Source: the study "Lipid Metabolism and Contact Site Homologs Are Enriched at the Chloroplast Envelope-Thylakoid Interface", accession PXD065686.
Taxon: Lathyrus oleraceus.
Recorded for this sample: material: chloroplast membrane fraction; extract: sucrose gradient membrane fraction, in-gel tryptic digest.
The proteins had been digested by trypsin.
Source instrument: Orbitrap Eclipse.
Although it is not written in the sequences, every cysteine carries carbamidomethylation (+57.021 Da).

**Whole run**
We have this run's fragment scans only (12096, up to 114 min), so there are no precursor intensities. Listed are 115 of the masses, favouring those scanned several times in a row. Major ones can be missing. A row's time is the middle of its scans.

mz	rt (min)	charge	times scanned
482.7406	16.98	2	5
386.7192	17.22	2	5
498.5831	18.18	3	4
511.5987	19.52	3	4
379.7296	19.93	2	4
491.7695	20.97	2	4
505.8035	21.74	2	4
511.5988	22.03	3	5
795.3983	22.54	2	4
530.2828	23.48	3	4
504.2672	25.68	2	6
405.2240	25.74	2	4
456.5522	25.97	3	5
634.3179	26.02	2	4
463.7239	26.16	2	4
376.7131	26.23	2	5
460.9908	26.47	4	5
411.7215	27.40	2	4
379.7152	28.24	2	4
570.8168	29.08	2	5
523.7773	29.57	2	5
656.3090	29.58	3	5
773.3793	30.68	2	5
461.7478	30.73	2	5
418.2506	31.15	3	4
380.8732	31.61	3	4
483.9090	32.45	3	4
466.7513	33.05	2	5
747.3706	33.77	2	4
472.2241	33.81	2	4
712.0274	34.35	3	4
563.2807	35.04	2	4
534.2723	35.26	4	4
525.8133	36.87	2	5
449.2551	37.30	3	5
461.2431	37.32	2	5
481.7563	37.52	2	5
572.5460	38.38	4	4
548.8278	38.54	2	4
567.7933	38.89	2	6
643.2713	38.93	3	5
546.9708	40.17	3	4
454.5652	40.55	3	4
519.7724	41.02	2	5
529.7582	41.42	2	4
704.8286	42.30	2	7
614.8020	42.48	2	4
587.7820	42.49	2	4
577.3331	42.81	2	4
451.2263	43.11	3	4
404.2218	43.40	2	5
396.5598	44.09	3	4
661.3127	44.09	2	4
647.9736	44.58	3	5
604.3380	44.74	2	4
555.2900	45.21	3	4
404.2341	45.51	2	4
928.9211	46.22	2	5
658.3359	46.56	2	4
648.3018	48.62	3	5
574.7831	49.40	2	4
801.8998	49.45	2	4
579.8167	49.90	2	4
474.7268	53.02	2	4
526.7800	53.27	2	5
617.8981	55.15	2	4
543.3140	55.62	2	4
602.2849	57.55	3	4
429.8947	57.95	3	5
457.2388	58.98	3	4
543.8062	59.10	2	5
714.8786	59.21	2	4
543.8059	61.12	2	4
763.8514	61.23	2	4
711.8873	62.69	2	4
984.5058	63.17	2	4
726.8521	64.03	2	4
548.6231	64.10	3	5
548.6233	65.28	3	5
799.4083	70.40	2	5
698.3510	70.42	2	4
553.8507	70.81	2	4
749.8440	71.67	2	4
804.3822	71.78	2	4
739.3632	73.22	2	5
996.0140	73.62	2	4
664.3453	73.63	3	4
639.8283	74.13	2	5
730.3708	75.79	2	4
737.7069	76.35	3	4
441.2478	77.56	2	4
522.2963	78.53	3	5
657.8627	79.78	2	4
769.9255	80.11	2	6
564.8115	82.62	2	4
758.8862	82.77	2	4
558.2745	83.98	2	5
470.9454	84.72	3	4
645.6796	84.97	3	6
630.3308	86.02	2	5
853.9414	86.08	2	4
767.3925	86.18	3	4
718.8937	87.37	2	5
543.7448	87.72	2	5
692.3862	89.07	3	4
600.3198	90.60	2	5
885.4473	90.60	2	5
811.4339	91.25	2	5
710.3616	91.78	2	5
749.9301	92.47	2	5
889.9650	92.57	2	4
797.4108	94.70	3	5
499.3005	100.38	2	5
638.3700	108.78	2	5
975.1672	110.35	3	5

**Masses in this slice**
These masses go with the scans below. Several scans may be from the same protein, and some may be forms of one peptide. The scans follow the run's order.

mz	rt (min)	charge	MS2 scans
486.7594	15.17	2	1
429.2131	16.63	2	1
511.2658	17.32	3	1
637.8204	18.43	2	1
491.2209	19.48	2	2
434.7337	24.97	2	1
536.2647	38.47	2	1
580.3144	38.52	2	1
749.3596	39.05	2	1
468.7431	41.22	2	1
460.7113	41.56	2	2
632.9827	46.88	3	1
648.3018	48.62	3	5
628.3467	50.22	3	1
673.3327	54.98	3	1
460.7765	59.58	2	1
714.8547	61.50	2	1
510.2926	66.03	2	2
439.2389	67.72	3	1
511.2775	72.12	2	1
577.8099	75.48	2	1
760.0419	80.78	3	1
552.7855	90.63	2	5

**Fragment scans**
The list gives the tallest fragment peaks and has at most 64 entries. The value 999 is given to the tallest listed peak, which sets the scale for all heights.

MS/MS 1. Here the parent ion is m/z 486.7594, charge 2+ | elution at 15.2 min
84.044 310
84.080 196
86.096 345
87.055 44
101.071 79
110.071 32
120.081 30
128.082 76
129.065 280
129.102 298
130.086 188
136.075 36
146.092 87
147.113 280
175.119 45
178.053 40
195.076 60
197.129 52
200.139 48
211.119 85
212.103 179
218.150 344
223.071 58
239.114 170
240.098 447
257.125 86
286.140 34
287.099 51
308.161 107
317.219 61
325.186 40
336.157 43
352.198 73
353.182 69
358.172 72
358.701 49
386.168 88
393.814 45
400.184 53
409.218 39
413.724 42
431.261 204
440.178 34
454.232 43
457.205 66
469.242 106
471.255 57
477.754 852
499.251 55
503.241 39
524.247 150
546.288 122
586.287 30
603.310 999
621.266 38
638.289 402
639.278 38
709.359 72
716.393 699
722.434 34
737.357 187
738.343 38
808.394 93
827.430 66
Interpretation: QQLGDNVAK (0.99)
Labelled peaks:
84.044 310 imm. Q-17
84.080 196 imm. K-17
86.096 345 imm. L/I
87.055 44 imm. N
101.071 79 a1
110.071 32 ?
120.081 30 ?
128.082 76 ?
129.065 280 ?
129.102 298 y1-18
130.086 188 y1-17
136.075 36 ?
146.092 87 ?
147.113 280 y1
175.119 45 ?
178.053 40 ?
195.076 60 ?
197.129 52 ?
200.139 48 y2-18
211.119 85 ?
212.103 179 ?
218.150 344 y2
223.071 58 ?
239.114 170 b2-18
240.098 447 b2-17
257.125 86 b2
286.140 34 int. LGD
287.099 51 int. GDN
308.161 107 ?
317.219 61 y3
325.186 40 ?
336.157 43 ?
352.198 73 b3-18
353.182 69 b3-17
358.172 72 ?
358.701 49 y7(2+)
386.168 88 int. GDNV
393.814 45 ?
400.184 53 int. LGDN
409.218 39 b4-18
413.724 42 y8-18(2+)
431.261 204 y4
440.178 34 ?
454.232 43 ?
457.205 66 ?
469.242 106 ?
471.255 57 ?
477.754 852 precursor-18(2+)
499.251 55 ?
503.241 39 ?
524.247 150 b5-18
546.288 122 y5
586.287 30 y6-17
603.310 999 y6
621.266 38 ?
638.289 402 b6-18
639.278 38 b6-17
709.359 72 ?
716.393 699 y7
722.434 34 ?
737.357 187 b7-18
738.343 38 b7-17
808.394 93 b8-18
827.430 66 y8-17

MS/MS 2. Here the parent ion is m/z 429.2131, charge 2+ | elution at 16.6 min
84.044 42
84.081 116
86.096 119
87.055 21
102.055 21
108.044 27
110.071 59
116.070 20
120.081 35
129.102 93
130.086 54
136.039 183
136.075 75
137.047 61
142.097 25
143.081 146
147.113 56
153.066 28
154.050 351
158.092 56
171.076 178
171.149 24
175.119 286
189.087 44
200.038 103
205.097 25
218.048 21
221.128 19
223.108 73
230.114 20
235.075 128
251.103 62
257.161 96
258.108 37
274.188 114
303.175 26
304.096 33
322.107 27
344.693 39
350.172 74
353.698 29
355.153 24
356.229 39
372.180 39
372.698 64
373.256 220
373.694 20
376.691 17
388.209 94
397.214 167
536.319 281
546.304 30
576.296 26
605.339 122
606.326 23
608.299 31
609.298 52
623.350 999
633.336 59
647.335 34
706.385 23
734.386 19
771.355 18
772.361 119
Interpretation: SM[Oxidation]SYVVR (0.99)
Labelled peaks:
84.044 42 ?
84.081 116 ?
86.096 119 ?
87.055 21 ?
102.055 21 ?
108.044 27 ?
110.071 59 ?
116.070 20 ?
120.081 35 ?
129.102 93 ?
130.086 54 ?
136.039 183 ?
136.075 75 imm. Y
137.047 61 ?
142.097 25 ?
143.081 146 ?
147.113 56 ?
153.066 28 ?
154.050 351 ?
158.092 56 y1-17
171.076 178 b2-64
171.149 24 ?
175.119 286 y1
189.087 44 ?
200.038 103 ?
205.097 25 ?
218.048 21 ?
221.128 19 ?
223.108 73 int. SY-28
230.114 20 ?
235.075 128 b2
251.103 62 int. SY
257.161 96 y2-17
258.108 37 b3-64
274.188 114 y2
303.175 26 y5-18(2+)
304.096 33 b3-18
322.107 27 b3
344.693 39 ?
350.172 74 int. SYV
353.698 29 ?
355.153 24 ?
356.229 39 y3-17
372.180 39 ?
372.698 64 ?
373.256 220 y3
373.694 20 ?
376.691 17 y6-18(2+)
388.209 94 ?
397.214 167 precursor-64(2+)
536.319 281 y4
546.304 30 ?
576.296 26 ?
605.339 122 y5-18
606.326 23 y5-17
608.299 31 ?
609.298 52 ?
623.350 999 y5
633.336 59 ?
647.335 34 ?
706.385 23 y6-64
734.386 19 ?
771.355 18 ?
772.361 119 ?

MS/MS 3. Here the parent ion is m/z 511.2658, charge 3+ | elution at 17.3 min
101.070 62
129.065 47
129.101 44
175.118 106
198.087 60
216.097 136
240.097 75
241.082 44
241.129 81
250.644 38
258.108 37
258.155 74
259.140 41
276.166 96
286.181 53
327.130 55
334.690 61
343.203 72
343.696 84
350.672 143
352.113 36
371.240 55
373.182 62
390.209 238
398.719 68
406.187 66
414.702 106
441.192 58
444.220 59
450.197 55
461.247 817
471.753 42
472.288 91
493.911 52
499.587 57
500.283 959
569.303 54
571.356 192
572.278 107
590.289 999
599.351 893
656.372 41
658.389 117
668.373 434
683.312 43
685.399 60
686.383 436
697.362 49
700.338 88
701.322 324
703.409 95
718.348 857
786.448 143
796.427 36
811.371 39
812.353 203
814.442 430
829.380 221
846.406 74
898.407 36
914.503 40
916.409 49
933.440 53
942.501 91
Interpretation: TRLEVSQQEANTR (0.99)
Labelled peaks:
101.070 62 imm. Q
129.065 47 ?
129.101 44 ?
175.118 106 y1
198.087 60 int. SQ-18
216.097 136 int. SQ
240.097 75 int. QE-18
241.082 44 ?
241.129 81 b2-17
250.644 38 b4(2+)
258.108 37 int. QE
258.155 74 b2
259.140 41 y2-17
276.166 96 y2
286.181 53 ?
327.130 55 ?
334.690 61 b6-18(2+)
343.203 72 ?
343.696 84 b6(2+)
350.672 143 y6-18(2+)
352.113 36 ?
371.240 55 b3
373.182 62 y3-17
390.209 238 y3
398.719 68 b7-18(2+)
406.187 66 ?
414.702 106 y7-18(2+)
441.192 58 ?
444.220 59 y4-17
450.197 55 ?
461.247 817 y4
471.753 42 b8(2+)
472.288 91 a4
493.911 52 ?
499.587 57 ?
500.283 959 b4
569.303 54 ?
571.356 192 a5
572.278 107 y5-18
590.289 999 y5
599.351 893 b5
656.372 41 ?
658.389 117 a6
668.373 434 b6-18
683.312 43 ?
685.399 60 ?
686.383 436 b6
697.362 49 ?
700.338 88 y6-18
701.322 324 y6-17
703.409 95 ?
718.348 857 y6
786.448 143 a7
796.427 36 b7-18
811.371 39 ?
812.353 203 ?
814.442 430 b7
829.380 221 y7-17
846.406 74 y7
898.407 36 ?
914.503 40 a8
916.409 49 y8-17
933.440 53 y8
942.501 91 b8

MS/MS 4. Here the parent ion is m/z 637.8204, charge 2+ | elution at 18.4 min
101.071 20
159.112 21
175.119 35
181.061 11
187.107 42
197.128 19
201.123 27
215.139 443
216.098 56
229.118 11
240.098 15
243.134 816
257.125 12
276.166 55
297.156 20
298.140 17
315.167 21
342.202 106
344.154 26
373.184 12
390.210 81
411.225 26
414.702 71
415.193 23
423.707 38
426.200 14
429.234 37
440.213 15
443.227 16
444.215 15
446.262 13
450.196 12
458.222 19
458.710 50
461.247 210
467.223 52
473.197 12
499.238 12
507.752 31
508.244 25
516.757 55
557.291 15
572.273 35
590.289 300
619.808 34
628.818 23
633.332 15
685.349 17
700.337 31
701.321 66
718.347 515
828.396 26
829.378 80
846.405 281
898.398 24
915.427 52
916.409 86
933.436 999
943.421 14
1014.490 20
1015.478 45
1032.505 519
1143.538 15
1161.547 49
Relative to scan 3, this peptide measures about 257.15 Da lighter. The peaks in common include that scan's y1, y2, y3, y4, y5, y6, y7 and y8. Moved by the same mass: that scan's b4 to 243.13 (b2 here), b5 to 342.20 (b3 here), b6 to 429.23 (b4 here), b7 to 557.29 (b5 here), b8 to 685.35 (b6 here).
Interpretation: LEVSQQEANTR (0.99)
Labelled peaks:
101.071 20 imm. Q
159.112 21 int. VS-28
175.119 35 y1
181.061 11 ?
187.107 42 int. VS
197.128 19 ?
201.123 27 int. EV-28
215.139 443 a2
216.098 56 int. SQ
229.118 11 int. EV
240.098 15 ?
243.134 816 b2
257.125 12 int. QQ
276.166 55 y2
297.156 20 int. VSQ-18
298.140 17 ?
315.167 21 int. VSQ
342.202 106 b3
344.154 26 int. SQQ
373.184 12 y3-17
390.210 81 y3
411.225 26 b4-18
414.702 71 y7-18(2+)
415.193 23 y7-17(2+)
423.707 38 y7(2+)
426.200 14 ?
429.234 37 b4
440.213 15 ?
443.227 16 int. VSQQ
444.215 15 y4-17
446.262 13 ?
450.196 12 ?
458.222 19 y8-18(2+)
458.710 50 y8-17(2+)
461.247 210 y4
467.223 52 y8(2+)
473.197 12 int. SQQE
499.238 12 ?
507.752 31 y9-18(2+)
508.244 25 y9-17(2+)
516.757 55 y9(2+)
557.291 15 b5
572.273 35 y5-18
590.289 300 y5
619.808 34 ?
628.818 23 precursor-18(2+)
633.332 15 ?
685.349 17 b6
700.337 31 y6-18
701.321 66 y6-17
718.347 515 y6
828.396 26 y7-18
829.378 80 y7-17
846.405 281 y7
898.398 24 ?
915.427 52 y8-18
916.409 86 y8-17
933.436 999 y8
943.421 14 ?
1014.490 20 y9-18
1015.478 45 y9-17
1032.505 519 y9
1143.538 15 y10-18
1161.547 49 y10

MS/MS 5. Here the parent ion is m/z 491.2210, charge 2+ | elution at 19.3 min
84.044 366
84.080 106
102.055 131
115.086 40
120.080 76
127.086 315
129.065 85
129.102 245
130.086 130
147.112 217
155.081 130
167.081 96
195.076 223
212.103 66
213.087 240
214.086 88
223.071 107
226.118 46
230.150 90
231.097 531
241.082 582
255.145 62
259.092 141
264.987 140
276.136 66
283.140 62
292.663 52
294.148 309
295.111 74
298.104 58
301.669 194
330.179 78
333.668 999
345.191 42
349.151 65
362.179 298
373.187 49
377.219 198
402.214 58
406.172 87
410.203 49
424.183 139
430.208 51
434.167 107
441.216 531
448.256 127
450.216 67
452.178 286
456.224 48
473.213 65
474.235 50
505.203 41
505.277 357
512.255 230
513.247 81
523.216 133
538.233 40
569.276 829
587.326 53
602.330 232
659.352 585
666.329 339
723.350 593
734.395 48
Interpretation: EEGPGAFM[Oxidation]K (0.99)
Labelled peaks:
84.044 366 imm. E-18
84.080 106 imm. K-17
102.055 131 a1
115.086 40 ?
120.080 76 imm. F
127.086 315 int. GP-28
129.065 85 int. GA
129.102 245 y1-18
130.086 130 y1-17
147.112 217 y1
155.081 130 int. GP
167.081 96 ?
195.076 223 ?
212.103 66 int. GPG
213.087 240 ?
214.086 88 ?
223.071 107 ?
226.118 46 int. PGA
230.150 90 y2-64
231.097 531 a2
241.082 582 b2-18
255.145 62 ?
259.092 141 b2
264.987 140 ?
276.136 66 y2-18
283.140 62 int. GPGA
292.663 52 ?
294.148 309 y2
295.111 74 int. FM[Oxidation]
298.104 58 b3-18
301.669 194 y6-64(2+)
330.179 78 y7-64(2+)
333.668 999 y6(2+)
345.191 42 ?
349.151 65 ?
362.179 298 y7(2+)
373.187 49 int. PGAF
377.219 198 y3-64
402.214 58 ?
406.172 87 ?
410.203 49 ?
424.183 139 ?
430.208 51 ?
434.167 107 ?
441.216 531 y3
448.256 127 y4-64
450.216 67 ?
452.178 286 b5-18
456.224 48 ?
473.213 65 ?
474.235 50 ?
505.203 41 ?
505.277 357 y5-64
512.255 230 y4
513.247 81 ?
523.216 133 b6-18
538.233 40 ?
569.276 829 y5
587.326 53 ?
602.330 232 y6-64
659.352 585 y7-64
666.329 339 y6
723.350 593 y7
734.395 48 ?

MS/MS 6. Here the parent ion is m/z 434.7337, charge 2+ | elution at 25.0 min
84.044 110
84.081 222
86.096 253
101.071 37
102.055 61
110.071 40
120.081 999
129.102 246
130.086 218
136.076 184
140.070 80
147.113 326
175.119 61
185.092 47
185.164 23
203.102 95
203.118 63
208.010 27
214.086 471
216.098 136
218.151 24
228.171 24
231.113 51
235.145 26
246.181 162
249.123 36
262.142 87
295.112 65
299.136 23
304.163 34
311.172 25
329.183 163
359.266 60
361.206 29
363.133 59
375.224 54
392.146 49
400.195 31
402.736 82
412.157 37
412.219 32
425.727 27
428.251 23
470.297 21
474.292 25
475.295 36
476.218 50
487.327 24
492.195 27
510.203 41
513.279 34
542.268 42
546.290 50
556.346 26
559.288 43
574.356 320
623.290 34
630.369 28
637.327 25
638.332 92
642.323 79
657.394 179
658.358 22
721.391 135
Interpretation: FM[Oxidation]SQLVK (0.99)
Labelled peaks:
84.044 110 imm. Q-17
84.081 222 imm. K-17
86.096 253 imm. L/I
101.071 37 imm. Q
102.055 61 ?
110.071 40 ?
120.081 999 imm. F
129.102 246 y1-18
130.086 218 y1-17
136.076 184 ?
140.070 80 ?
147.113 326 y1
175.119 61 ?
185.092 47 ?
185.164 23 ?
203.102 95 ?
203.118 63 ?
208.010 27 ?
214.086 471 ?
216.098 136 int. SQ
218.151 24 ?
228.171 24 y2-18
231.113 51 b2-64
235.145 26 ?
246.181 162 y2
249.123 36 ?
262.142 87 ?
295.112 65 b2
299.136 23 ?
304.163 34 ?
311.172 25 int. SQL-18
329.183 163 int. SQL
359.266 60 y3
361.206 29 ?
363.133 59 int. M[Oxidation]SQ
375.224 54 ?
392.146 49 ?
400.195 31 ?
402.736 82 precursor-64(2+)
412.157 37 ?
412.219 32 ?
425.727 27 precursor-18(2+)
428.251 23 int. SQLV
470.297 21 y4-17
474.292 25 ?
475.295 36 ?
476.218 50 int. M[Oxidation]SQL
487.327 24 y4
492.195 27 b4-18
510.203 41 b4
513.279 34 ?
542.268 42 ?
546.290 50 ?
556.346 26 y5-18
559.288 43 b5-64
574.356 320 y5
623.290 34 b5
630.369 28 ?
637.327 25 ?
638.332 92 ?
642.323 79 ?
657.394 179 y6-64
658.358 22 b6-64
721.391 135 y6

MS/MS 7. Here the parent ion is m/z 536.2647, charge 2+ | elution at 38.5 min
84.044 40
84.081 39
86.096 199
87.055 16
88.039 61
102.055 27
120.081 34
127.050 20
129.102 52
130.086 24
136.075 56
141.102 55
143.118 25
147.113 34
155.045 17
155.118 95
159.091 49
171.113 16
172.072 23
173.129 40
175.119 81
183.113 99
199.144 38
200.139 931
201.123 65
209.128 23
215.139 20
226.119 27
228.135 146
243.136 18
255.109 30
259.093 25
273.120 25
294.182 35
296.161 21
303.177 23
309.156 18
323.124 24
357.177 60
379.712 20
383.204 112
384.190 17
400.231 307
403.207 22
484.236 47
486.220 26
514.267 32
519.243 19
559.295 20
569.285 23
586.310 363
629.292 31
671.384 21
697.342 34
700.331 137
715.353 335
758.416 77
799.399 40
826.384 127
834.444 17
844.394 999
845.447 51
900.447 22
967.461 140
Interpretation: NIEEWPQR (0.99)
Labelled peaks:
84.044 40 imm. E-18
84.081 39 ?
86.096 199 imm. L/I
87.055 16 a1
88.039 61 ?
102.055 27 imm. E
120.081 34 ?
127.050 20 ?
129.102 52 ?
130.086 24 ?
136.075 56 ?
141.102 55 ?
143.118 25 ?
147.113 34 ?
155.045 17 ?
155.118 95 ?
159.091 49 imm. W
171.113 16 ?
172.072 23 ?
173.129 40 ?
175.119 81 y1
183.113 99 ?
199.144 38 ?
200.139 931 a2
201.123 65 ?
209.128 23 ?
215.139 20 int. IE-28
226.119 27 int. PQ
228.135 146 b2
243.136 18 int. IE
255.109 30 ?
259.093 25 int. EE
273.120 25 ?
294.182 35 ?
296.161 21 ?
303.177 23 y2
309.156 18 ?
323.124 24 ?
357.177 60 b3
379.712 20 ?
383.204 112 y3-17
384.190 17 ?
400.231 307 y3
403.207 22 ?
484.236 47 ?
486.220 26 b4
514.267 32 ?
519.243 19 ?
559.295 20 ?
569.285 23 y4-17
586.310 363 y4
629.292 31 ?
671.384 21 ?
697.342 34 y5-18
700.331 137 ?
715.353 335 y5
758.416 77 ?
799.399 40 ?
826.384 127 y6-18
834.444 17 ?
844.394 999 y6
845.447 51 ?
900.447 22 ?
967.461 140 ?

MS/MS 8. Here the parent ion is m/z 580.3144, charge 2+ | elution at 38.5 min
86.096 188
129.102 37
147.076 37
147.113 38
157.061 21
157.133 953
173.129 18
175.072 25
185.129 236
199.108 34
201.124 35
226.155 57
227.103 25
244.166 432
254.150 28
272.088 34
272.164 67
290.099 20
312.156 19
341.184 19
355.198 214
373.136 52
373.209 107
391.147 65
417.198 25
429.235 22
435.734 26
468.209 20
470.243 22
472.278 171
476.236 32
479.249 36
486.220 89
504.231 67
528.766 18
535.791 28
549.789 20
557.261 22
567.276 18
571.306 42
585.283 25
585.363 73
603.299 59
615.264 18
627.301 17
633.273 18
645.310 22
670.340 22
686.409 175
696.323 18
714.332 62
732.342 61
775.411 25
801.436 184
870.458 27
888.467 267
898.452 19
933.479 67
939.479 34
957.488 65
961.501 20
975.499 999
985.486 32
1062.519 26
Interpretation: ALSSDTIVEPK (0.99)
Labelled peaks:
86.096 188 imm. L/I
129.102 37 y1-18
147.076 37 int. SS-28
147.113 38 y1
157.061 21 int. SS-18
157.133 953 a2
173.129 18 int. LS-28
175.072 25 int. SS
185.129 236 b2
199.108 34 int. EP-28
201.124 35 int. LS
226.155 57 y2-18
227.103 25 int. EP
244.166 432 y2
254.150 28 b3-18
272.088 34 int. SSD-18
272.164 67 b3
290.099 20 int. SSD
312.156 19 ?
341.184 19 b4-18
355.198 214 y3-18
373.136 52 ?
373.209 107 y3
391.147 65 int. SSDT
417.198 25 int. SDTI
429.235 22 int. DTIV
435.734 26 y8-18(2+)
468.209 20 ?
470.243 22 ?
472.278 171 y4
476.236 32 ?
479.249 36 y9-18(2+)
486.220 89 ?
504.231 67 ?
528.766 18 ?
535.791 28 y10-18(2+)
549.789 20 ?
557.261 22 b6-18
567.276 18 ?
571.306 42 precursor-18(2+)
585.283 25 ?
585.363 73 y5
603.299 59 ?
615.264 18 ?
627.301 17 ?
633.273 18 ?
645.310 22 ?
670.340 22 b7-18
686.409 175 y6
696.323 18 ?
714.332 62 ?
732.342 61 ?
775.411 25 ?
801.436 184 y7
870.458 27 y8-18
888.467 267 y8
898.452 19 b9-18
933.479 67 ?
939.479 34 ?
957.488 65 y9-18
961.501 20 ?
975.499 999 y9
985.486 32 ?
1062.519 26 ?

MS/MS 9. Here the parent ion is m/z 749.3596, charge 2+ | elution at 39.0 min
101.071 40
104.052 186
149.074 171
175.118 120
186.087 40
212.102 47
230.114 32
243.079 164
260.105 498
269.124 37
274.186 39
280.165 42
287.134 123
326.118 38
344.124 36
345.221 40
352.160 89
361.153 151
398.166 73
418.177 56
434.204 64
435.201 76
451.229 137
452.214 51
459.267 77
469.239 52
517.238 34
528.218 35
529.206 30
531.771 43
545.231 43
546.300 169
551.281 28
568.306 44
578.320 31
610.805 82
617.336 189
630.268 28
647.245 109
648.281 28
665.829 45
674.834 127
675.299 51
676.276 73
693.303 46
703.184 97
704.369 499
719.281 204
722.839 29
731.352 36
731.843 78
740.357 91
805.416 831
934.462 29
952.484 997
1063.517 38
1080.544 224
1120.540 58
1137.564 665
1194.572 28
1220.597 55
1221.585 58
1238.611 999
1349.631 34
Interpretation: MQTGQFTSASNAVR (0.99)
Labelled peaks:
101.071 40 imm. Q
104.052 186 imm. M
149.074 171 ?
175.118 120 y1
186.087 40 int. GQ
212.102 47 int. QT-18
230.114 32 int. QT
243.079 164 b2-17
260.105 498 b2
269.124 37 int. QTG-18
274.186 39 y2
280.165 42 ?
287.134 123 int. QTG
326.118 38 ?
344.124 36 b3-17
345.221 40 y3
352.160 89 ?
361.153 151 b3
398.166 73 ?
418.177 56 b4
434.204 64 int. TGQF
435.201 76 ?
451.229 137 ?
452.214 51 ?
459.267 77 y4
469.239 52 ?
517.238 34 ?
528.218 35 b5-18
529.206 30 b5-17
531.771 43 y10-18(2+)
545.231 43 ?
546.300 169 y5
551.281 28 ?
568.306 44 ?
578.320 31 ?
610.805 82 y12-18(2+)
617.336 189 y6
630.268 28 ?
647.245 109 ?
648.281 28 ?
665.829 45 ?
674.834 127 y13-18(2+)
675.299 51 ?
676.276 73 b6-17
693.303 46 b6
703.184 97 ?
704.369 499 y7
719.281 204 ?
722.839 29 ?
731.352 36 ?
731.843 78 ?
740.357 91 precursor-18(2+)
805.416 831 y8
934.462 29 ?
952.484 997 y9
1063.517 38 y10-17
1080.544 224 y10
1120.540 58 y11-17
1137.564 665 y11
1194.572 28 ?
1220.597 55 y12-18
1221.585 58 y12-17
1238.611 999 y12
1349.631 34 ?

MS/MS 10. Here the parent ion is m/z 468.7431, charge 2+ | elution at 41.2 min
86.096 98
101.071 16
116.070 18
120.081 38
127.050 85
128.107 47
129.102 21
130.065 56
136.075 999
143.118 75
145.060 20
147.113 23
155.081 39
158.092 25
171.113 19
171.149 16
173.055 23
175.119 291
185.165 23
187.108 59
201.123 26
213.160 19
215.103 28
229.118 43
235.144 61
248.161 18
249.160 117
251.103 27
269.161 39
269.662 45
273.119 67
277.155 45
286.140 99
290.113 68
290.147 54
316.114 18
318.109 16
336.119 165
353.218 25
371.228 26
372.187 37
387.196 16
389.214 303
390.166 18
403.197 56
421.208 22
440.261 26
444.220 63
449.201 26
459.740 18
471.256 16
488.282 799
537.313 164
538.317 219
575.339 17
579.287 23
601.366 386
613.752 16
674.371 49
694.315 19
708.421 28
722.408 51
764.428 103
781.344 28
Interpretation: GDYLVVDR (0.99)
Labelled peaks:
86.096 98 imm. L/I
101.071 16 ?
116.070 18 ?
120.081 38 ?
127.050 85 ?
128.107 47 ?
129.102 21 ?
130.065 56 ?
136.075 999 imm. Y
143.118 75 ?
145.060 20 a2
147.113 23 ?
155.081 39 ?
158.092 25 y1-17
171.113 19 ?
171.149 16 ?
173.055 23 b2
175.119 291 y1
185.165 23 int. LV-28
187.108 59 int. VD-28
201.123 26 ?
213.160 19 int. LV
215.103 28 int. VD
229.118 43 ?
235.144 61 ?
248.161 18 ?
249.160 117 int. YL-28
251.103 27 ?
269.161 39 ?
269.662 45 ?
273.119 67 y2-17
277.155 45 int. YL
286.140 99 ?
290.113 68 ?
290.147 54 y2
316.114 18 ?
318.109 16 b3-18
336.119 165 b3
353.218 25 ?
371.228 26 ?
372.187 37 y3-17
387.196 16 ?
389.214 303 y3
390.166 18 ?
403.197 56 ?
421.208 22 a4
440.261 26 ?
444.220 63 ?
449.201 26 b4
459.740 18 precursor-18(2+)
471.256 16 y4-17
488.282 799 y4
537.313 164 ?
538.317 219 ?
575.339 17 ?
579.287 23 ?
601.366 386 y5
613.752 16 ?
674.371 49 ?
694.315 19 ?
708.421 28 ?
722.408 51 ?
764.428 103 y6
781.344 28 ?

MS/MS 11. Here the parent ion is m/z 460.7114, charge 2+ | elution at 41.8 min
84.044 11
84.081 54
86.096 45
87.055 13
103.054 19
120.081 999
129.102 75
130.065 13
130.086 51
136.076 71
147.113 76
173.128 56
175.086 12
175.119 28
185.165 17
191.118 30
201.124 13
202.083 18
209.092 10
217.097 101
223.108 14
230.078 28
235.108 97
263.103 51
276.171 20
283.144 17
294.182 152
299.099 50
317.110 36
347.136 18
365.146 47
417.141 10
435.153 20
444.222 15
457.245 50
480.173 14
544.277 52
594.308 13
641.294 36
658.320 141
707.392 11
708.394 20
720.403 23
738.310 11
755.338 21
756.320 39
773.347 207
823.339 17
Interpretation: FDNSYFK (0.99)
Labelled peaks:
84.044 11 ?
84.081 54 imm. K-17
86.096 45 ?
87.055 13 imm. N
103.054 19 ?
120.081 999 imm. F
129.102 75 y1-18
130.065 13 ?
130.086 51 y1-17
136.076 71 imm. Y
147.113 76 y1
173.128 56 ?
175.086 12 ?
175.119 28 ?
185.165 17 ?
191.118 30 ?
201.124 13 ?
202.083 18 int. NS
209.092 10 ?
217.097 101 ?
223.108 14 ?
230.078 28 int. DN
235.108 97 a2
263.103 51 b2
276.171 20 y2-18
283.144 17 ?
294.182 152 y2
299.099 50 int. DNS-18
317.110 36 int. DNS
347.136 18 int. NSY-18
365.146 47 int. NSY
417.141 10 ?
435.153 20 ?
444.222 15 ?
457.245 50 y3
480.173 14 int. DNSY
544.277 52 y4
594.308 13 ?
641.294 36 y5-17
658.320 141 y5
707.392 11 ?
708.394 20 ?
720.403 23 ?
738.310 11 ?
755.338 21 y6-18
756.320 39 y6-17
773.347 207 y6
823.339 17 ?

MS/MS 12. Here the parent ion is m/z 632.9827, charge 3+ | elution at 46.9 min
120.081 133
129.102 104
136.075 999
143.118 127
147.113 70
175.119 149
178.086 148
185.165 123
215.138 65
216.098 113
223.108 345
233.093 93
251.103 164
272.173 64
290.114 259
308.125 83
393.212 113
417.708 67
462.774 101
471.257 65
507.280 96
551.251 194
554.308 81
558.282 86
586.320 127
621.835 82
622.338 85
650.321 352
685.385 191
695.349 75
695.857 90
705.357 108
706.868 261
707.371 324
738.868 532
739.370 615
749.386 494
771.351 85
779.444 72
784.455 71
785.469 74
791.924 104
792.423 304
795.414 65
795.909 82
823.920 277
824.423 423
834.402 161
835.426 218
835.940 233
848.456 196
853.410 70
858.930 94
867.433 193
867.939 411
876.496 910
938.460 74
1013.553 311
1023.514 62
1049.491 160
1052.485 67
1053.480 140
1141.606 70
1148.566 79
Interpretation: YSGISM[Oxidation]TQHPQYITVR (0.99)
Labelled peaks:
120.081 133 ?
129.102 104 ?
136.075 999 imm. Y
143.118 127 ?
147.113 70 ?
175.119 149 y1
178.086 148 ?
185.165 123 ?
215.138 65 int. IT
216.098 113 ?
223.108 345 a2
233.093 93 b2-18
251.103 164 b2
272.173 64 ?
290.114 259 b3-18
308.125 83 b3
393.212 113 ?
417.708 67 ?
462.774 101 ?
471.257 65 ?
507.280 96 y8(2+)
551.251 194 ?
554.308 81 ?
558.282 86 ?
586.320 127 ?
621.835 82 y10(2+)
622.338 85 y10(2+) isotope
650.321 352 ?
685.385 191 ?
695.349 75 y11(2+)
695.857 90 ?
705.357 108 ?
706.868 261 y12-64(2+)
707.371 324 y12-64(2+) isotope
738.868 532 y12(2+)
739.370 615 y12(2+) isotope
749.386 494 ?
771.351 85 ?
779.444 72 y6
784.455 71 ?
785.469 74 ?
791.924 104 y14-64(2+)
792.423 304 ?
795.414 65 y13(2+)
795.909 82 y13(2+) isotope
823.920 277 y14(2+)
824.423 423 y14(2+) isotope
834.402 161 ?
835.426 218 ?
835.940 233 ?
848.456 196 ?
853.410 70 ?
858.930 94 y15-17(2+)
867.433 193 y15(2+)
867.939 411 ?
876.496 910 y7
938.460 74 ?
1013.553 311 y8
1023.514 62 ?
1049.491 160 ?
1052.485 67 ?
1053.480 140 ?
1141.606 70 y9
1148.566 79 ?

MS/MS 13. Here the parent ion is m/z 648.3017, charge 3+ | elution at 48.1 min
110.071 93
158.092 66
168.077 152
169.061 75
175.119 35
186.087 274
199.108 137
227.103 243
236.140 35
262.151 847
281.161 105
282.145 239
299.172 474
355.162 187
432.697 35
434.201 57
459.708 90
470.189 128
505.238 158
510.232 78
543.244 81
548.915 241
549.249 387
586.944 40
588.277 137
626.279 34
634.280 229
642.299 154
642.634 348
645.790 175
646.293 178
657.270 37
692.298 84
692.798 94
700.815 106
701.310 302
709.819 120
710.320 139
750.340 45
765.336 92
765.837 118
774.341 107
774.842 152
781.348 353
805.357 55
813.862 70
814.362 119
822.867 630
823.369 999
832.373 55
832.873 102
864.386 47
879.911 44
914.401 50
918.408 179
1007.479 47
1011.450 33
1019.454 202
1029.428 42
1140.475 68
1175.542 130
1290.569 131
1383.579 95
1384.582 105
Interpretation: QGLPEQN[Deamidated]GVTHFEAGDSR (0.99)
Labelled peaks:
110.071 93 imm. H
158.092 66 a2
168.077 152 b2-18
169.061 75 b2-17
175.119 35 y1
186.087 274 b2
199.108 137 int. PE-28
227.103 243 int. PE
236.140 35 ?
262.151 847 y2
281.161 105 b3-18
282.145 239 b3-17
299.172 474 b3
355.162 187 int. PEQ
432.697 35 ?
434.201 57 y4
459.708 90 y8(2+)
470.189 128 int. PEQN[Deamidated]
505.238 158 y5
510.232 78 y9(2+)
543.244 81 ?
548.915 241 y15(3+)
549.249 387 y15(3+) isotope
586.944 40 ?
588.277 137 y11(2+)
626.279 34 int. PEQN[Deamidated]GV
634.280 229 y6
642.299 154 precursor-18(3+)
642.634 348 precursor-18(3+) isotope
645.790 175 y12(2+)
646.293 178 y12(2+) isotope
657.270 37 ?
692.298 84 ?
692.798 94 ?
700.815 106 y13-18(2+)
701.310 302 y13-17(2+)
709.819 120 y13(2+)
710.320 139 y13(2+) isotope
750.340 45 b7-18
765.336 92 y14-18(2+)
765.837 118 y14-18(2+) isotope
774.341 107 y14(2+)
774.842 152 y14(2+) isotope
781.348 353 y7
805.357 55 ?
813.862 70 y15-18(2+)
814.362 119 y15-17(2+)
822.867 630 y15(2+)
823.369 999 y15(2+) isotope
832.373 55 b16-18(2+)
832.873 102 b16-18(2+) isotope
864.386 47 ?
879.911 44 ?
914.401 50 ?
918.408 179 y8
1007.479 47 b10-18
1011.450 33 ?
1019.454 202 y9
1029.428 42 ?
1140.475 68 ?
1175.542 130 y11
1290.569 131 y12
1383.579 95 ?
1384.582 105 ?

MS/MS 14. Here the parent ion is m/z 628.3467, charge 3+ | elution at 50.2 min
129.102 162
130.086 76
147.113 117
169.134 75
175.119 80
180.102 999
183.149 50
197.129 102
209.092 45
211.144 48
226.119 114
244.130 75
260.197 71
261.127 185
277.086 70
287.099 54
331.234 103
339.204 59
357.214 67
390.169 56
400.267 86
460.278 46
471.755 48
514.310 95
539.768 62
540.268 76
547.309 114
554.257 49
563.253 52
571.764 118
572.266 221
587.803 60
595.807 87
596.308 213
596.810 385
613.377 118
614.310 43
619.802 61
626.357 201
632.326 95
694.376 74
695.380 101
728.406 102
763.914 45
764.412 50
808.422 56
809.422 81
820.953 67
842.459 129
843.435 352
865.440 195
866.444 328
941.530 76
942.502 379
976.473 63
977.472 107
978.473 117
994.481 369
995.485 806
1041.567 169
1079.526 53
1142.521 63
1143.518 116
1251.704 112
Interpretation: DKLSSTPLVVDDVNPKR (0.99)
Labelled peaks:
129.102 162 ?
130.086 76 ?
147.113 117 ?
169.134 75 ?
175.119 80 y1
180.102 999 ?
183.149 50 ?
197.129 102 ?
209.092 45 ?
211.144 48 ?
226.119 114 b2-18
244.130 75 b2
260.197 71 ?
261.127 185 ?
277.086 70 ?
287.099 54 ?
331.234 103 ?
339.204 59 b3-18
357.214 67 b3
390.169 56 ?
400.267 86 y3
460.278 46 ?
471.755 48 y8(2+)
514.310 95 y4
539.768 62 ?
540.268 76 ?
547.309 114 ?
554.257 49 ?
563.253 52 ?
571.764 118 ?
572.266 221 ?
587.803 60 ?
595.807 87 ?
596.308 213 ?
596.810 385 ?
613.377 118 y5
614.310 43 b6-18
619.802 61 ?
626.357 201 y11(2+)
632.326 95 b6
694.376 74 ?
695.380 101 ?
728.406 102 y6
763.914 45 y14(2+)
764.412 50 y14(2+) isotope
808.422 56 ?
809.422 81 ?
820.953 67 ?
842.459 129 b8
843.435 352 y7
865.440 195 ?
866.444 328 ?
941.530 76 b9
942.502 379 y8
976.473 63 ?
977.472 107 ?
978.473 117 ?
994.481 369 ?
995.485 806 ?
1041.567 169 y9
1079.526 53 ?
1142.521 63 ?
1143.518 116 ?
1251.704 112 y11
Apparently also in the isolation window: LM[Oxidation]EGNFSEALK (2+, m/z 627.81): y1 147.11, y2 260.20, b2 261.13, y3 331.23, b3 390.17, y4 460.28, y5 547.31, y6 694.38, y7 808.42, y8 865.44, y9 994.48

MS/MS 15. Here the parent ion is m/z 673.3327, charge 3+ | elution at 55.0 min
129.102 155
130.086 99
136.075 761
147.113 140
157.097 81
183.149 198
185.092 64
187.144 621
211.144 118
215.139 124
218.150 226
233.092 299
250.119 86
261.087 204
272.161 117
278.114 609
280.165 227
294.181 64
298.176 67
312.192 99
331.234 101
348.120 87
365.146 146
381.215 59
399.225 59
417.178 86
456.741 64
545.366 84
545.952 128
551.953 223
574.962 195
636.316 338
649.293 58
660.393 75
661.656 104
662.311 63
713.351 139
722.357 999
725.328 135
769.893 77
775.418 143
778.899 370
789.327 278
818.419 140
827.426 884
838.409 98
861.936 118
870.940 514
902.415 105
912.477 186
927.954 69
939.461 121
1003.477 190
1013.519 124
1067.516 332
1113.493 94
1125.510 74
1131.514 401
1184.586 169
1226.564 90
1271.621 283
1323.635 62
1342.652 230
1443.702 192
Interpretation: YNSPLTASGNTHDDTLLAK (0.99)
Labelled peaks:
129.102 155 y1-18
130.086 99 y1-17
136.075 761 imm. Y
147.113 140 y1
157.097 81 int. SP-28
183.149 198 int. PL-28
185.092 64 int. SP
187.144 621 int. LT-28
211.144 118 int. PL
215.139 124 int. LT
218.150 226 y2
233.092 299 ?
250.119 86 a2
261.087 204 b2-17
272.161 117 ?
278.114 609 b2
280.165 227 int. SPL-18
294.181 64 int. PLT-18
298.176 67 int. SPL
312.192 99 int. PLT
331.234 101 y3
348.120 87 b3-17
365.146 146 b3
381.215 59 ?
399.225 59 int. SPLT
417.178 86 ?
456.741 64 y8(2+)
545.366 84 y5
545.952 128 ?
551.953 223 y16(3+)
574.962 195 ?
636.316 338 y12(2+)
649.293 58 ?
660.393 75 y6
661.656 104 ?
662.311 63 ?
713.351 139 y14-18(2+)
722.357 999 y14(2+)
725.328 135 ?
769.893 77 y15-18(2+)
775.418 143 y7
778.899 370 y15(2+)
789.327 278 ?
818.419 140 y16-18(2+)
827.426 884 y16(2+)
838.409 98 ?
861.936 118 y17-18(2+)
870.940 514 y17(2+)
902.415 105 ?
912.477 186 y8
927.954 69 y18(2+)
939.461 121 ?
1003.477 190 ?
1013.519 124 y9
1067.516 332 ?
1113.493 94 ?
1125.510 74 ?
1131.514 401 ?
1184.586 169 y11
1226.564 90 ?
1271.621 283 y12
1323.635 62 ?
1342.652 230 y13
1443.702 192 y14

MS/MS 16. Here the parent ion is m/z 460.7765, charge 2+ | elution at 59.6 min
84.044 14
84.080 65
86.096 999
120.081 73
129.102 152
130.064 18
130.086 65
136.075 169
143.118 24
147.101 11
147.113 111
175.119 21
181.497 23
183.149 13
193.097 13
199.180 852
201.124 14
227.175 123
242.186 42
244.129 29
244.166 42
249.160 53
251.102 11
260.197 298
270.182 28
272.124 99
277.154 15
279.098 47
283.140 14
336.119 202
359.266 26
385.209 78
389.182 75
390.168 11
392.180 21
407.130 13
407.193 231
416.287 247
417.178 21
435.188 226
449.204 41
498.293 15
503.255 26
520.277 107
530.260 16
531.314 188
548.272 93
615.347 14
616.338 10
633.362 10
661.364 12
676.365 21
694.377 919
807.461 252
Interpretation: LLYDGVIK (0.99)
Labelled peaks:
84.044 14 ?
84.080 65 imm. K-17
86.096 999 imm. L/I
120.081 73 ?
129.102 152 y1-18
130.064 18 ?
130.086 65 y1-17
136.075 169 imm. Y
143.118 24 ?
147.101 11 ?
147.113 111 y1
175.119 21 ?
181.497 23 ?
183.149 13 ?
193.097 13 ?
199.180 852 a2
201.124 14 ?
227.175 123 b2
242.186 42 y2-18
244.129 29 ?
244.166 42 ?
249.160 53 int. LY-28
251.102 11 int. YD-28
260.197 298 y2
270.182 28 int. GVI
272.124 99 int. DGV
277.154 15 int. LY
279.098 47 int. YD
283.140 14 ?
336.119 202 int. YDG
359.266 26 y3
385.209 78 int. DGVI
389.182 75 ?
390.168 11 ?
392.180 21 int. LYD
407.130 13 ?
407.193 231 ?
416.287 247 y4
417.178 21 ?
435.188 226 int. YDGV
449.204 41 int. LYDG
498.293 15 ?
503.255 26 ?
520.277 107 ?
530.260 16 ?
531.314 188 y5
548.272 93 ?
615.347 14 ?
616.338 10 ?
633.362 10 ?
661.364 12 ?
676.365 21 y6-18
694.377 919 y6
807.461 252 y7

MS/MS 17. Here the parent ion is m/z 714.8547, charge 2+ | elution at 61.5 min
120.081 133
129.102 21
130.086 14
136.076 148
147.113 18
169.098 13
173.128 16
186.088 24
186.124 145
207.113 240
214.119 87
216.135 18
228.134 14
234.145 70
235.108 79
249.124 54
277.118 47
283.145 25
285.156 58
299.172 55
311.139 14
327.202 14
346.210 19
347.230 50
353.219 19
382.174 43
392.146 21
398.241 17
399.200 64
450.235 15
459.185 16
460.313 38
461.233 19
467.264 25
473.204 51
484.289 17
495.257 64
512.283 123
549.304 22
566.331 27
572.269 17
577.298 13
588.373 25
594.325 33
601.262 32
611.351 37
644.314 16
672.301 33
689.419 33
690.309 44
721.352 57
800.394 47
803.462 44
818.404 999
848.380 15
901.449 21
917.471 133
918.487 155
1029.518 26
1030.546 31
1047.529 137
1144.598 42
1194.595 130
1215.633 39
Interpretation: AYFEDNTQILSK (0.99)
Labelled peaks:
120.081 133 imm. F
129.102 21 y1-18
130.086 14 y1-17
136.076 148 imm. Y
147.113 18 y1
169.098 13 ?
173.128 16 ?
186.088 24 ?
186.124 145 ?
207.113 240 a2
214.119 87 ?
216.135 18 y2-18
228.134 14 ?
234.145 70 y2
235.108 79 b2
249.124 54 ?
277.118 47 ?
283.145 25 ?
285.156 58 ?
299.172 55 ?
311.139 14 ?
327.202 14 ?
346.210 19 ?
347.230 50 y3
353.219 19 ?
382.174 43 b3
392.146 21 int. FED
398.241 17 ?
399.200 64 ?
450.235 15 ?
459.185 16 int. DNTQ
460.313 38 y4
461.233 19 ?
467.264 25 ?
473.204 51 ?
484.289 17 ?
495.257 64 ?
512.283 123 ?
549.304 22 ?
566.331 27 ?
572.269 17 ?
577.298 13 ?
588.373 25 y5
594.325 33 ?
601.262 32 ?
611.351 37 ?
644.314 16 ?
672.301 33 ?
689.419 33 y6
690.309 44 ?
721.352 57 ?
800.394 47 ?
803.462 44 y7
818.404 999 ?
848.380 15 ?
901.449 21 ?
917.471 133 ?
918.487 155 y8
1029.518 26 y9-18
1030.546 31 ?
1047.529 137 y9
1144.598 42 ?
1194.595 130 y10
1215.633 39 ?

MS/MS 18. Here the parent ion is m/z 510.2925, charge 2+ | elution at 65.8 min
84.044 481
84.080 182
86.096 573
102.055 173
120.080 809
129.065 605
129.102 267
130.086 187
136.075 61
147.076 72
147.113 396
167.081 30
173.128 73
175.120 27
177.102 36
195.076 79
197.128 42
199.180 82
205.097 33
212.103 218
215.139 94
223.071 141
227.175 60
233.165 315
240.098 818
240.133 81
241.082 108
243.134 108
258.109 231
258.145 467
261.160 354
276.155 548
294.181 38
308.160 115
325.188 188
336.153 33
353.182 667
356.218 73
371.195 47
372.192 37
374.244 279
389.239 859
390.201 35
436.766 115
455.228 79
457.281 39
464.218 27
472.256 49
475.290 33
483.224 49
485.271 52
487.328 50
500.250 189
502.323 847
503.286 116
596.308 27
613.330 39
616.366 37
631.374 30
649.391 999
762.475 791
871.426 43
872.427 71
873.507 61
Interpretation: EQLFIIEK (0.99)
Labelled peaks:
84.044 481 imm. E-18
84.080 182 imm. K-17
86.096 573 imm. L/I
102.055 173 a1
120.080 809 imm. F
129.065 605 ?
129.102 267 y1-18
130.086 187 y1-17
136.075 61 ?
147.076 72 ?
147.113 396 y1
167.081 30 ?
173.128 73 ?
175.120 27 ?
177.102 36 ?
195.076 79 ?
197.128 42 ?
199.180 82 int. II-28
205.097 33 ?
212.103 218 ?
215.139 94 int. IE-28
223.071 141 ?
227.175 60 int. II
233.165 315 int. LF-28
240.098 818 b2-18
240.133 81 ?
241.082 108 b2-17
243.134 108 int. IE
258.109 231 b2
258.145 467 y2-18
261.160 354 int. LF
276.155 548 y2
294.181 38 ?
308.160 115 ?
325.188 188 ?
336.153 33 ?
353.182 667 b3-18
356.218 73 int. IIE
371.195 47 b3
372.192 37 ?
374.244 279 int. LFI
389.239 859 y3
390.201 35 ?
436.766 115 y7-18(2+)
455.228 79 ?
457.281 39 ?
464.218 27 ?
472.256 49 ?
475.290 33 ?
483.224 49 ?
485.271 52 ?
487.328 50 int. LFII
500.250 189 b4-18
502.323 847 y4
503.286 116 int. FIIE
596.308 27 ?
613.330 39 b5-18
616.366 37 ?
631.374 30 y5-18
649.391 999 y5
762.475 791 y6
871.426 43 ?
872.427 71 ?
873.507 61 y7-17

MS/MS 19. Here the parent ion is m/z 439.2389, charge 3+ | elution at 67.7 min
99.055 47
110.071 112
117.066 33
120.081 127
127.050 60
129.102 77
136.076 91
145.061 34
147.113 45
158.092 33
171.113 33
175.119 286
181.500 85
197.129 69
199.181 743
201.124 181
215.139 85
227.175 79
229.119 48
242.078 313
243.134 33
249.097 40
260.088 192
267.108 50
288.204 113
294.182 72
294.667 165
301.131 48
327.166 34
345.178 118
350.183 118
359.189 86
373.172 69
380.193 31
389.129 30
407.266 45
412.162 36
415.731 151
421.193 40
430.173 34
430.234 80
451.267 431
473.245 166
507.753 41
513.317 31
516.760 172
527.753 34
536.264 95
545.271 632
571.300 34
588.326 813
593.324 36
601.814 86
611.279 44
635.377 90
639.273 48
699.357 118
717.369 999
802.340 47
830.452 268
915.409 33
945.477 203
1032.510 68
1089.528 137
Interpretation: LIGSDIEHYIR (0.99)
Labelled peaks:
99.055 47 ?
110.071 112 imm. H
117.066 33 int. GS-28
120.081 127 ?
127.050 60 int. GS-18
129.102 77 ?
136.076 91 imm. Y
145.061 34 int. GS
147.113 45 ?
158.092 33 y1-17
171.113 33 int. IG
175.119 286 y1
181.500 85 ?
197.129 69 ?
199.181 743 a2
201.124 181 int. DI-28
215.139 85 int. IE-28
227.175 79 b2
229.119 48 int. DI
242.078 313 int. GSD-18
243.134 33 int. IE
249.097 40 int. EH-18
260.088 192 int. GSD
267.108 50 int. EH
288.204 113 y2
294.182 72 ?
294.667 165 y4(2+)
301.131 48 int. HY
327.166 34 ?
345.178 118 ?
350.183 118 y5-18(2+)
359.189 86 y5(2+)
373.172 69 int. IGSD
380.193 31 int. IEH
389.129 30 ?
407.266 45 ?
412.162 36 int. EHY-18
415.731 151 y6(2+)
421.193 40 ?
430.173 34 int. EHY
430.234 80 ?
451.267 431 y3
473.245 166 y7(2+)
507.753 41 y8-18(2+)
513.317 31 ?
516.760 172 y8(2+)
527.753 34 ?
536.264 95 y9-18(2+)
545.271 632 y9(2+)
571.300 34 b10(2+)
588.326 813 y4
593.324 36 ?
601.814 86 y10(2+)
611.279 44 ?
635.377 90 ?
639.273 48 ?
699.357 118 y5-18
717.369 999 y5
802.340 47 ?
830.452 268 y6
915.409 33 ?
945.477 203 y7
1032.510 68 y8
1089.528 137 y9

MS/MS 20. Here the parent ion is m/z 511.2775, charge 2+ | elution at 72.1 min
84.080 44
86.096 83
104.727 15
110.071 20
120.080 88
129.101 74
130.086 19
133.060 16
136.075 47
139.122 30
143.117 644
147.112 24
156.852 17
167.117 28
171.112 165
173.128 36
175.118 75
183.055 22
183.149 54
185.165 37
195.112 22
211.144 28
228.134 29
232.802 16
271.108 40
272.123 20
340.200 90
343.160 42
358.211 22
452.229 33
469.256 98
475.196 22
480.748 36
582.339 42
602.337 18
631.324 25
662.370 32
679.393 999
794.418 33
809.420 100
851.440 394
Interpretation: AVGDPIFFR (0.99)
Labelled peaks:
84.080 44 ?
86.096 83 imm. L/I
104.727 15 ?
110.071 20 ?
120.080 88 imm. F
129.101 74 ?
130.086 19 ?
133.060 16 ?
136.075 47 ?
139.122 30 ?
143.117 644 a2
147.112 24 ?
156.852 17 ?
167.117 28 ?
171.112 165 b2
173.128 36 ?
175.118 75 y1
183.055 22 ?
183.149 54 int. PI-28
185.165 37 ?
195.112 22 ?
211.144 28 int. PI
228.134 29 b3
232.802 16 ?
271.108 40 ?
272.123 20 int. VGD
340.200 90 y5(2+)
343.160 42 b4
358.211 22 int. PIF
452.229 33 y3-17
469.256 98 y3
475.196 22 ?
480.748 36 ?
582.339 42 y4
602.337 18 ?
631.324 25 ?
662.370 32 y5-17
679.393 999 y5
794.418 33 y6
809.420 100 ?
851.440 394 y7

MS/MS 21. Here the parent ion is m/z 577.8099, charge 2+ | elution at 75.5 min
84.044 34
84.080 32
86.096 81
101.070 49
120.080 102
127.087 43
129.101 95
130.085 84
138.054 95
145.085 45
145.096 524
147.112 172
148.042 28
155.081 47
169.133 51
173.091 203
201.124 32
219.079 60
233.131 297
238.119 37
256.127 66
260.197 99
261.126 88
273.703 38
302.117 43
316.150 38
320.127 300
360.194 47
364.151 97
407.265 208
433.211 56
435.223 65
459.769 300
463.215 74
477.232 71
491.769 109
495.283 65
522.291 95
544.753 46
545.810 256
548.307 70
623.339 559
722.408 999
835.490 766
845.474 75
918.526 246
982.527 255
Interpretation: TAM[Oxidation]IVTDFLK (0.99)
Labelled peaks:
84.044 34 ?
84.080 32 imm. K-17
86.096 81 imm. L/I
101.070 49 ?
120.080 102 imm. F
127.087 43 ?
129.101 95 y1-18
130.085 84 y1-17
138.054 95 ?
145.085 45 ?
145.096 524 a2
147.112 172 y1
148.042 28 ?
155.081 47 b2-18
169.133 51 ?
173.091 203 b2
201.124 32 int. VT
219.079 60 int. AM[Oxidation]
233.131 297 int. M[Oxidation]I-28
238.119 37 ?
256.127 66 b3-64
260.197 99 y2
261.126 88 int. M[Oxidation]I
273.703 38 ?
302.117 43 b3-18
316.150 38 int. VTD
320.127 300 b3
360.194 47 int. M[Oxidation]IV
364.151 97 int. TDF
407.265 208 y3
433.211 56 b4
435.223 65 ?
459.769 300 y8-64(2+)
463.215 74 int. VTDF
477.232 71 int. TDFL
491.769 109 y8(2+)
495.283 65 ?
522.291 95 y4
544.753 46 ?
545.810 256 precursor-64(2+)
548.307 70 ?
623.339 559 y5
722.408 999 y6
835.490 766 y7
845.474 75 ?
918.526 246 y8-64
982.527 255 y8

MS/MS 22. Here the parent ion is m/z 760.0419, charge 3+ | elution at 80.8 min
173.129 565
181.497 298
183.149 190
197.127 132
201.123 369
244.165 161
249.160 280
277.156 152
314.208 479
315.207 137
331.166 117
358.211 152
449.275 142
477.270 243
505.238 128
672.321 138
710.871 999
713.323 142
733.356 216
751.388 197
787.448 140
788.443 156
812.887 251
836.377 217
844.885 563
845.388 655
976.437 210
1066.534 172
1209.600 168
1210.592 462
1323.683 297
Interpretation: SILYIPSM[Oxidation]GPLNNEEVM[Oxidation]NPK (0.90)
Labelled peaks:
173.129 565 a2
181.497 298 ?
183.149 190 ?
197.127 132 ?
201.123 369 b2
244.165 161 y2
249.160 280 int. LY-28
277.156 152 int. LY
314.208 479 b3
315.207 137 ?
331.166 117 ?
358.211 152 y3
449.275 142 a4
477.270 243 b4
505.238 128 y4
672.321 138 ?
710.871 999 ?
713.323 142 ?
733.356 216 y6
751.388 197 ?
787.448 140 ?
788.443 156 ?
812.887 251 y15-64(2+)
836.377 217 y15-17(2+)
844.885 563 y15(2+)
845.388 655 y15(2+) isotope
976.437 210 y8
1066.534 172 ?
1209.600 168 ?
1210.592 462 ?
1323.683 297 ?

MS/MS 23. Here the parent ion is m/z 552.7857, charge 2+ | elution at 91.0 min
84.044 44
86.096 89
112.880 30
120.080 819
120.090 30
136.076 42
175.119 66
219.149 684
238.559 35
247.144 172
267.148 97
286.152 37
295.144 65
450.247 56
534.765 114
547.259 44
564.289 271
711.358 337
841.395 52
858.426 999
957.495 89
Interpretation: FVFFNFQR (0.99)
Labelled peaks:
84.044 44 imm. Q-17
86.096 89 ?
112.880 30 ?
120.080 819 imm. F
120.090 30 ?
136.076 42 ?
175.119 66 y1
219.149 684 a2
238.559 35 ?
247.144 172 b2
267.148 97 int. FF-28
286.152 37 y2-17
295.144 65 int. FF
450.247 56 y3
534.765 114 ?
547.259 44 y4-17
564.289 271 y4
711.358 337 y5
841.395 52 y6-17
858.426 999 y6
957.495 89 y7

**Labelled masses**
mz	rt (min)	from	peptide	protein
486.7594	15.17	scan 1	QQLGDNVAK	Histidine kinase/HSP90-like ATPase domain-containing protein (A0A9D4YFN9)
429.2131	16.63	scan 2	SM[Oxidation]SYVVR	Omega-3 fatty acid desaturase (A0A9D4VX86)
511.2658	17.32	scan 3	TRLEVSQQEANTR	peptidylprolyl isomerase (A0A9D4ZTX9)
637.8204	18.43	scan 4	LEVSQQEANTR	peptidylprolyl isomerase (A0A9D4ZTX9)
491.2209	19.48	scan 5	EEGPGAFM[Oxidation]K	S-adenosylmethionine carrier 1 (A0A9D4ZUQ4)
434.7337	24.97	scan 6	FM[Oxidation]SQLVK	Uncharacterized protein (A0A9D4W8E9)
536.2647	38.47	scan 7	NIEEWPQR	L-ascorbate peroxidase (A0A9D4WQH1)
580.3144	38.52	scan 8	ALSSDTIVEPK	Homoserine kinase (A0A9D4Y642)
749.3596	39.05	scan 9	MQTGQFTSASNAVR	S-adenosylmethionine carrier 1 (A0A9D4ZUQ4)
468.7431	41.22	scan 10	GDYLVVDR	Plastid-lipid-associated protein 11 (A0A9D4Y424)
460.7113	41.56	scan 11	FDNSYFK	L-ascorbate peroxidase (A0A9D4WQH1)
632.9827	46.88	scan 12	YSGISM[Oxidation]TQHPQYITVR	7-hydroxymethyl chlorophyll a reductase, chloroplastic (A0A9D4W8Y7)
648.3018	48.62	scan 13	QGLPEQN[Deamidated]GVTHFEAGDSR	Photosystem I reaction center subunit V, chloroplastic (A0A9D4WYF2)
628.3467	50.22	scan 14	DKLSSTPLVVDDVNPKR	Uncharacterized protein (A0A9D4ZU21)
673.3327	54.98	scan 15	YNSPLTASGNTHDDTLLAK	Outer envelope protein 80 (A0A9D4X4X6)
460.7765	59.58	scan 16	LLYDGVIK	NAD(P)H-quinone oxidoreductase subunit M, chloroplastic (A0A9D5AC36)
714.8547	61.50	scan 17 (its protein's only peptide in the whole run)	AYFEDNTQILSK	Protein SLOW GREEN 1, chloroplastic (A0A9D5A511) (rests on one peptide)
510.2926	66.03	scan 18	EQLFIIEK	Plastid-lipid-associated protein 11 (A0A9D4Y424)
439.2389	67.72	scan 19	LIGSDIEHYIR	NAD(P)H-quinone oxidoreductase subunit M, chloroplastic (A0A9D5AC36)
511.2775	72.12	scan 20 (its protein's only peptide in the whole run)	AVGDPIFFR	Heat shock 70 kDa protein 17 (A0A9D4WS67) (rests on one peptide)
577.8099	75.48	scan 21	TAM[Oxidation]IVTDFLK	Protein root UVB sensitive 2 (A0A9D5B1Q2)
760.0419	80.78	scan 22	SILYIPSM[Oxidation]GPLNNEEVM[Oxidation]NPK	Histidine kinase/HSP90-like ATPase domain-containing protein (A0A9D4YFN9)
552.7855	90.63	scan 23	FVFFNFQR	Photosystem I reaction center subunit V, chloroplastic (A0A9D4WYF2)

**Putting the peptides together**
- Scans 1 and 22: 2 peptides of Histidine kinase/HSP90-like ATPase domain-containing protein (KIW84_022757, A0A9D4YFN9). These scans cover residues 389-408 and 629-637 of its 795 residues.
- Scans 3 and 4: 2 peptides of peptidylprolyl isomerase (KIW84_070097, A0A9D4ZTX9). These scans cover residues 112-124 of its 256 residues.
- Scans 5 and 9: 2 peptides of S-adenosylmethionine carrier 1 (KIW84_071365, A0A9D4ZUQ4). These scans cover residues 158-171 and 271-279 of its 324 residues.
- Scans 7 and 11: 2 peptides of L-ascorbate peroxidase (KIW84_052616, A0A9D4WQH1). These scans cover residues 141-148 and 301-307 of its 442 residues.
- Scans 10 and 18: 2 peptides of Plastid-lipid-associated protein 11 (KIW84_034906, A0A9D4Y424). These scans cover residues 107-114 and 205-212 of its 219 residues.
- Scans 13 and 23: 2 peptides of Photosystem I reaction center subunit V, chloroplastic (KIW84_056487, A0A9D4WYF2). These scans cover residues 117-124 and 130-147 of its 196 residues.
- Scans 16 and 19: 2 peptides of NAD(P)H-quinone oxidoreductase subunit M, chloroplastic (KIW84_052564, A0A9D5AC36). These scans cover residues 165-175 and 177-184 of its 214 residues.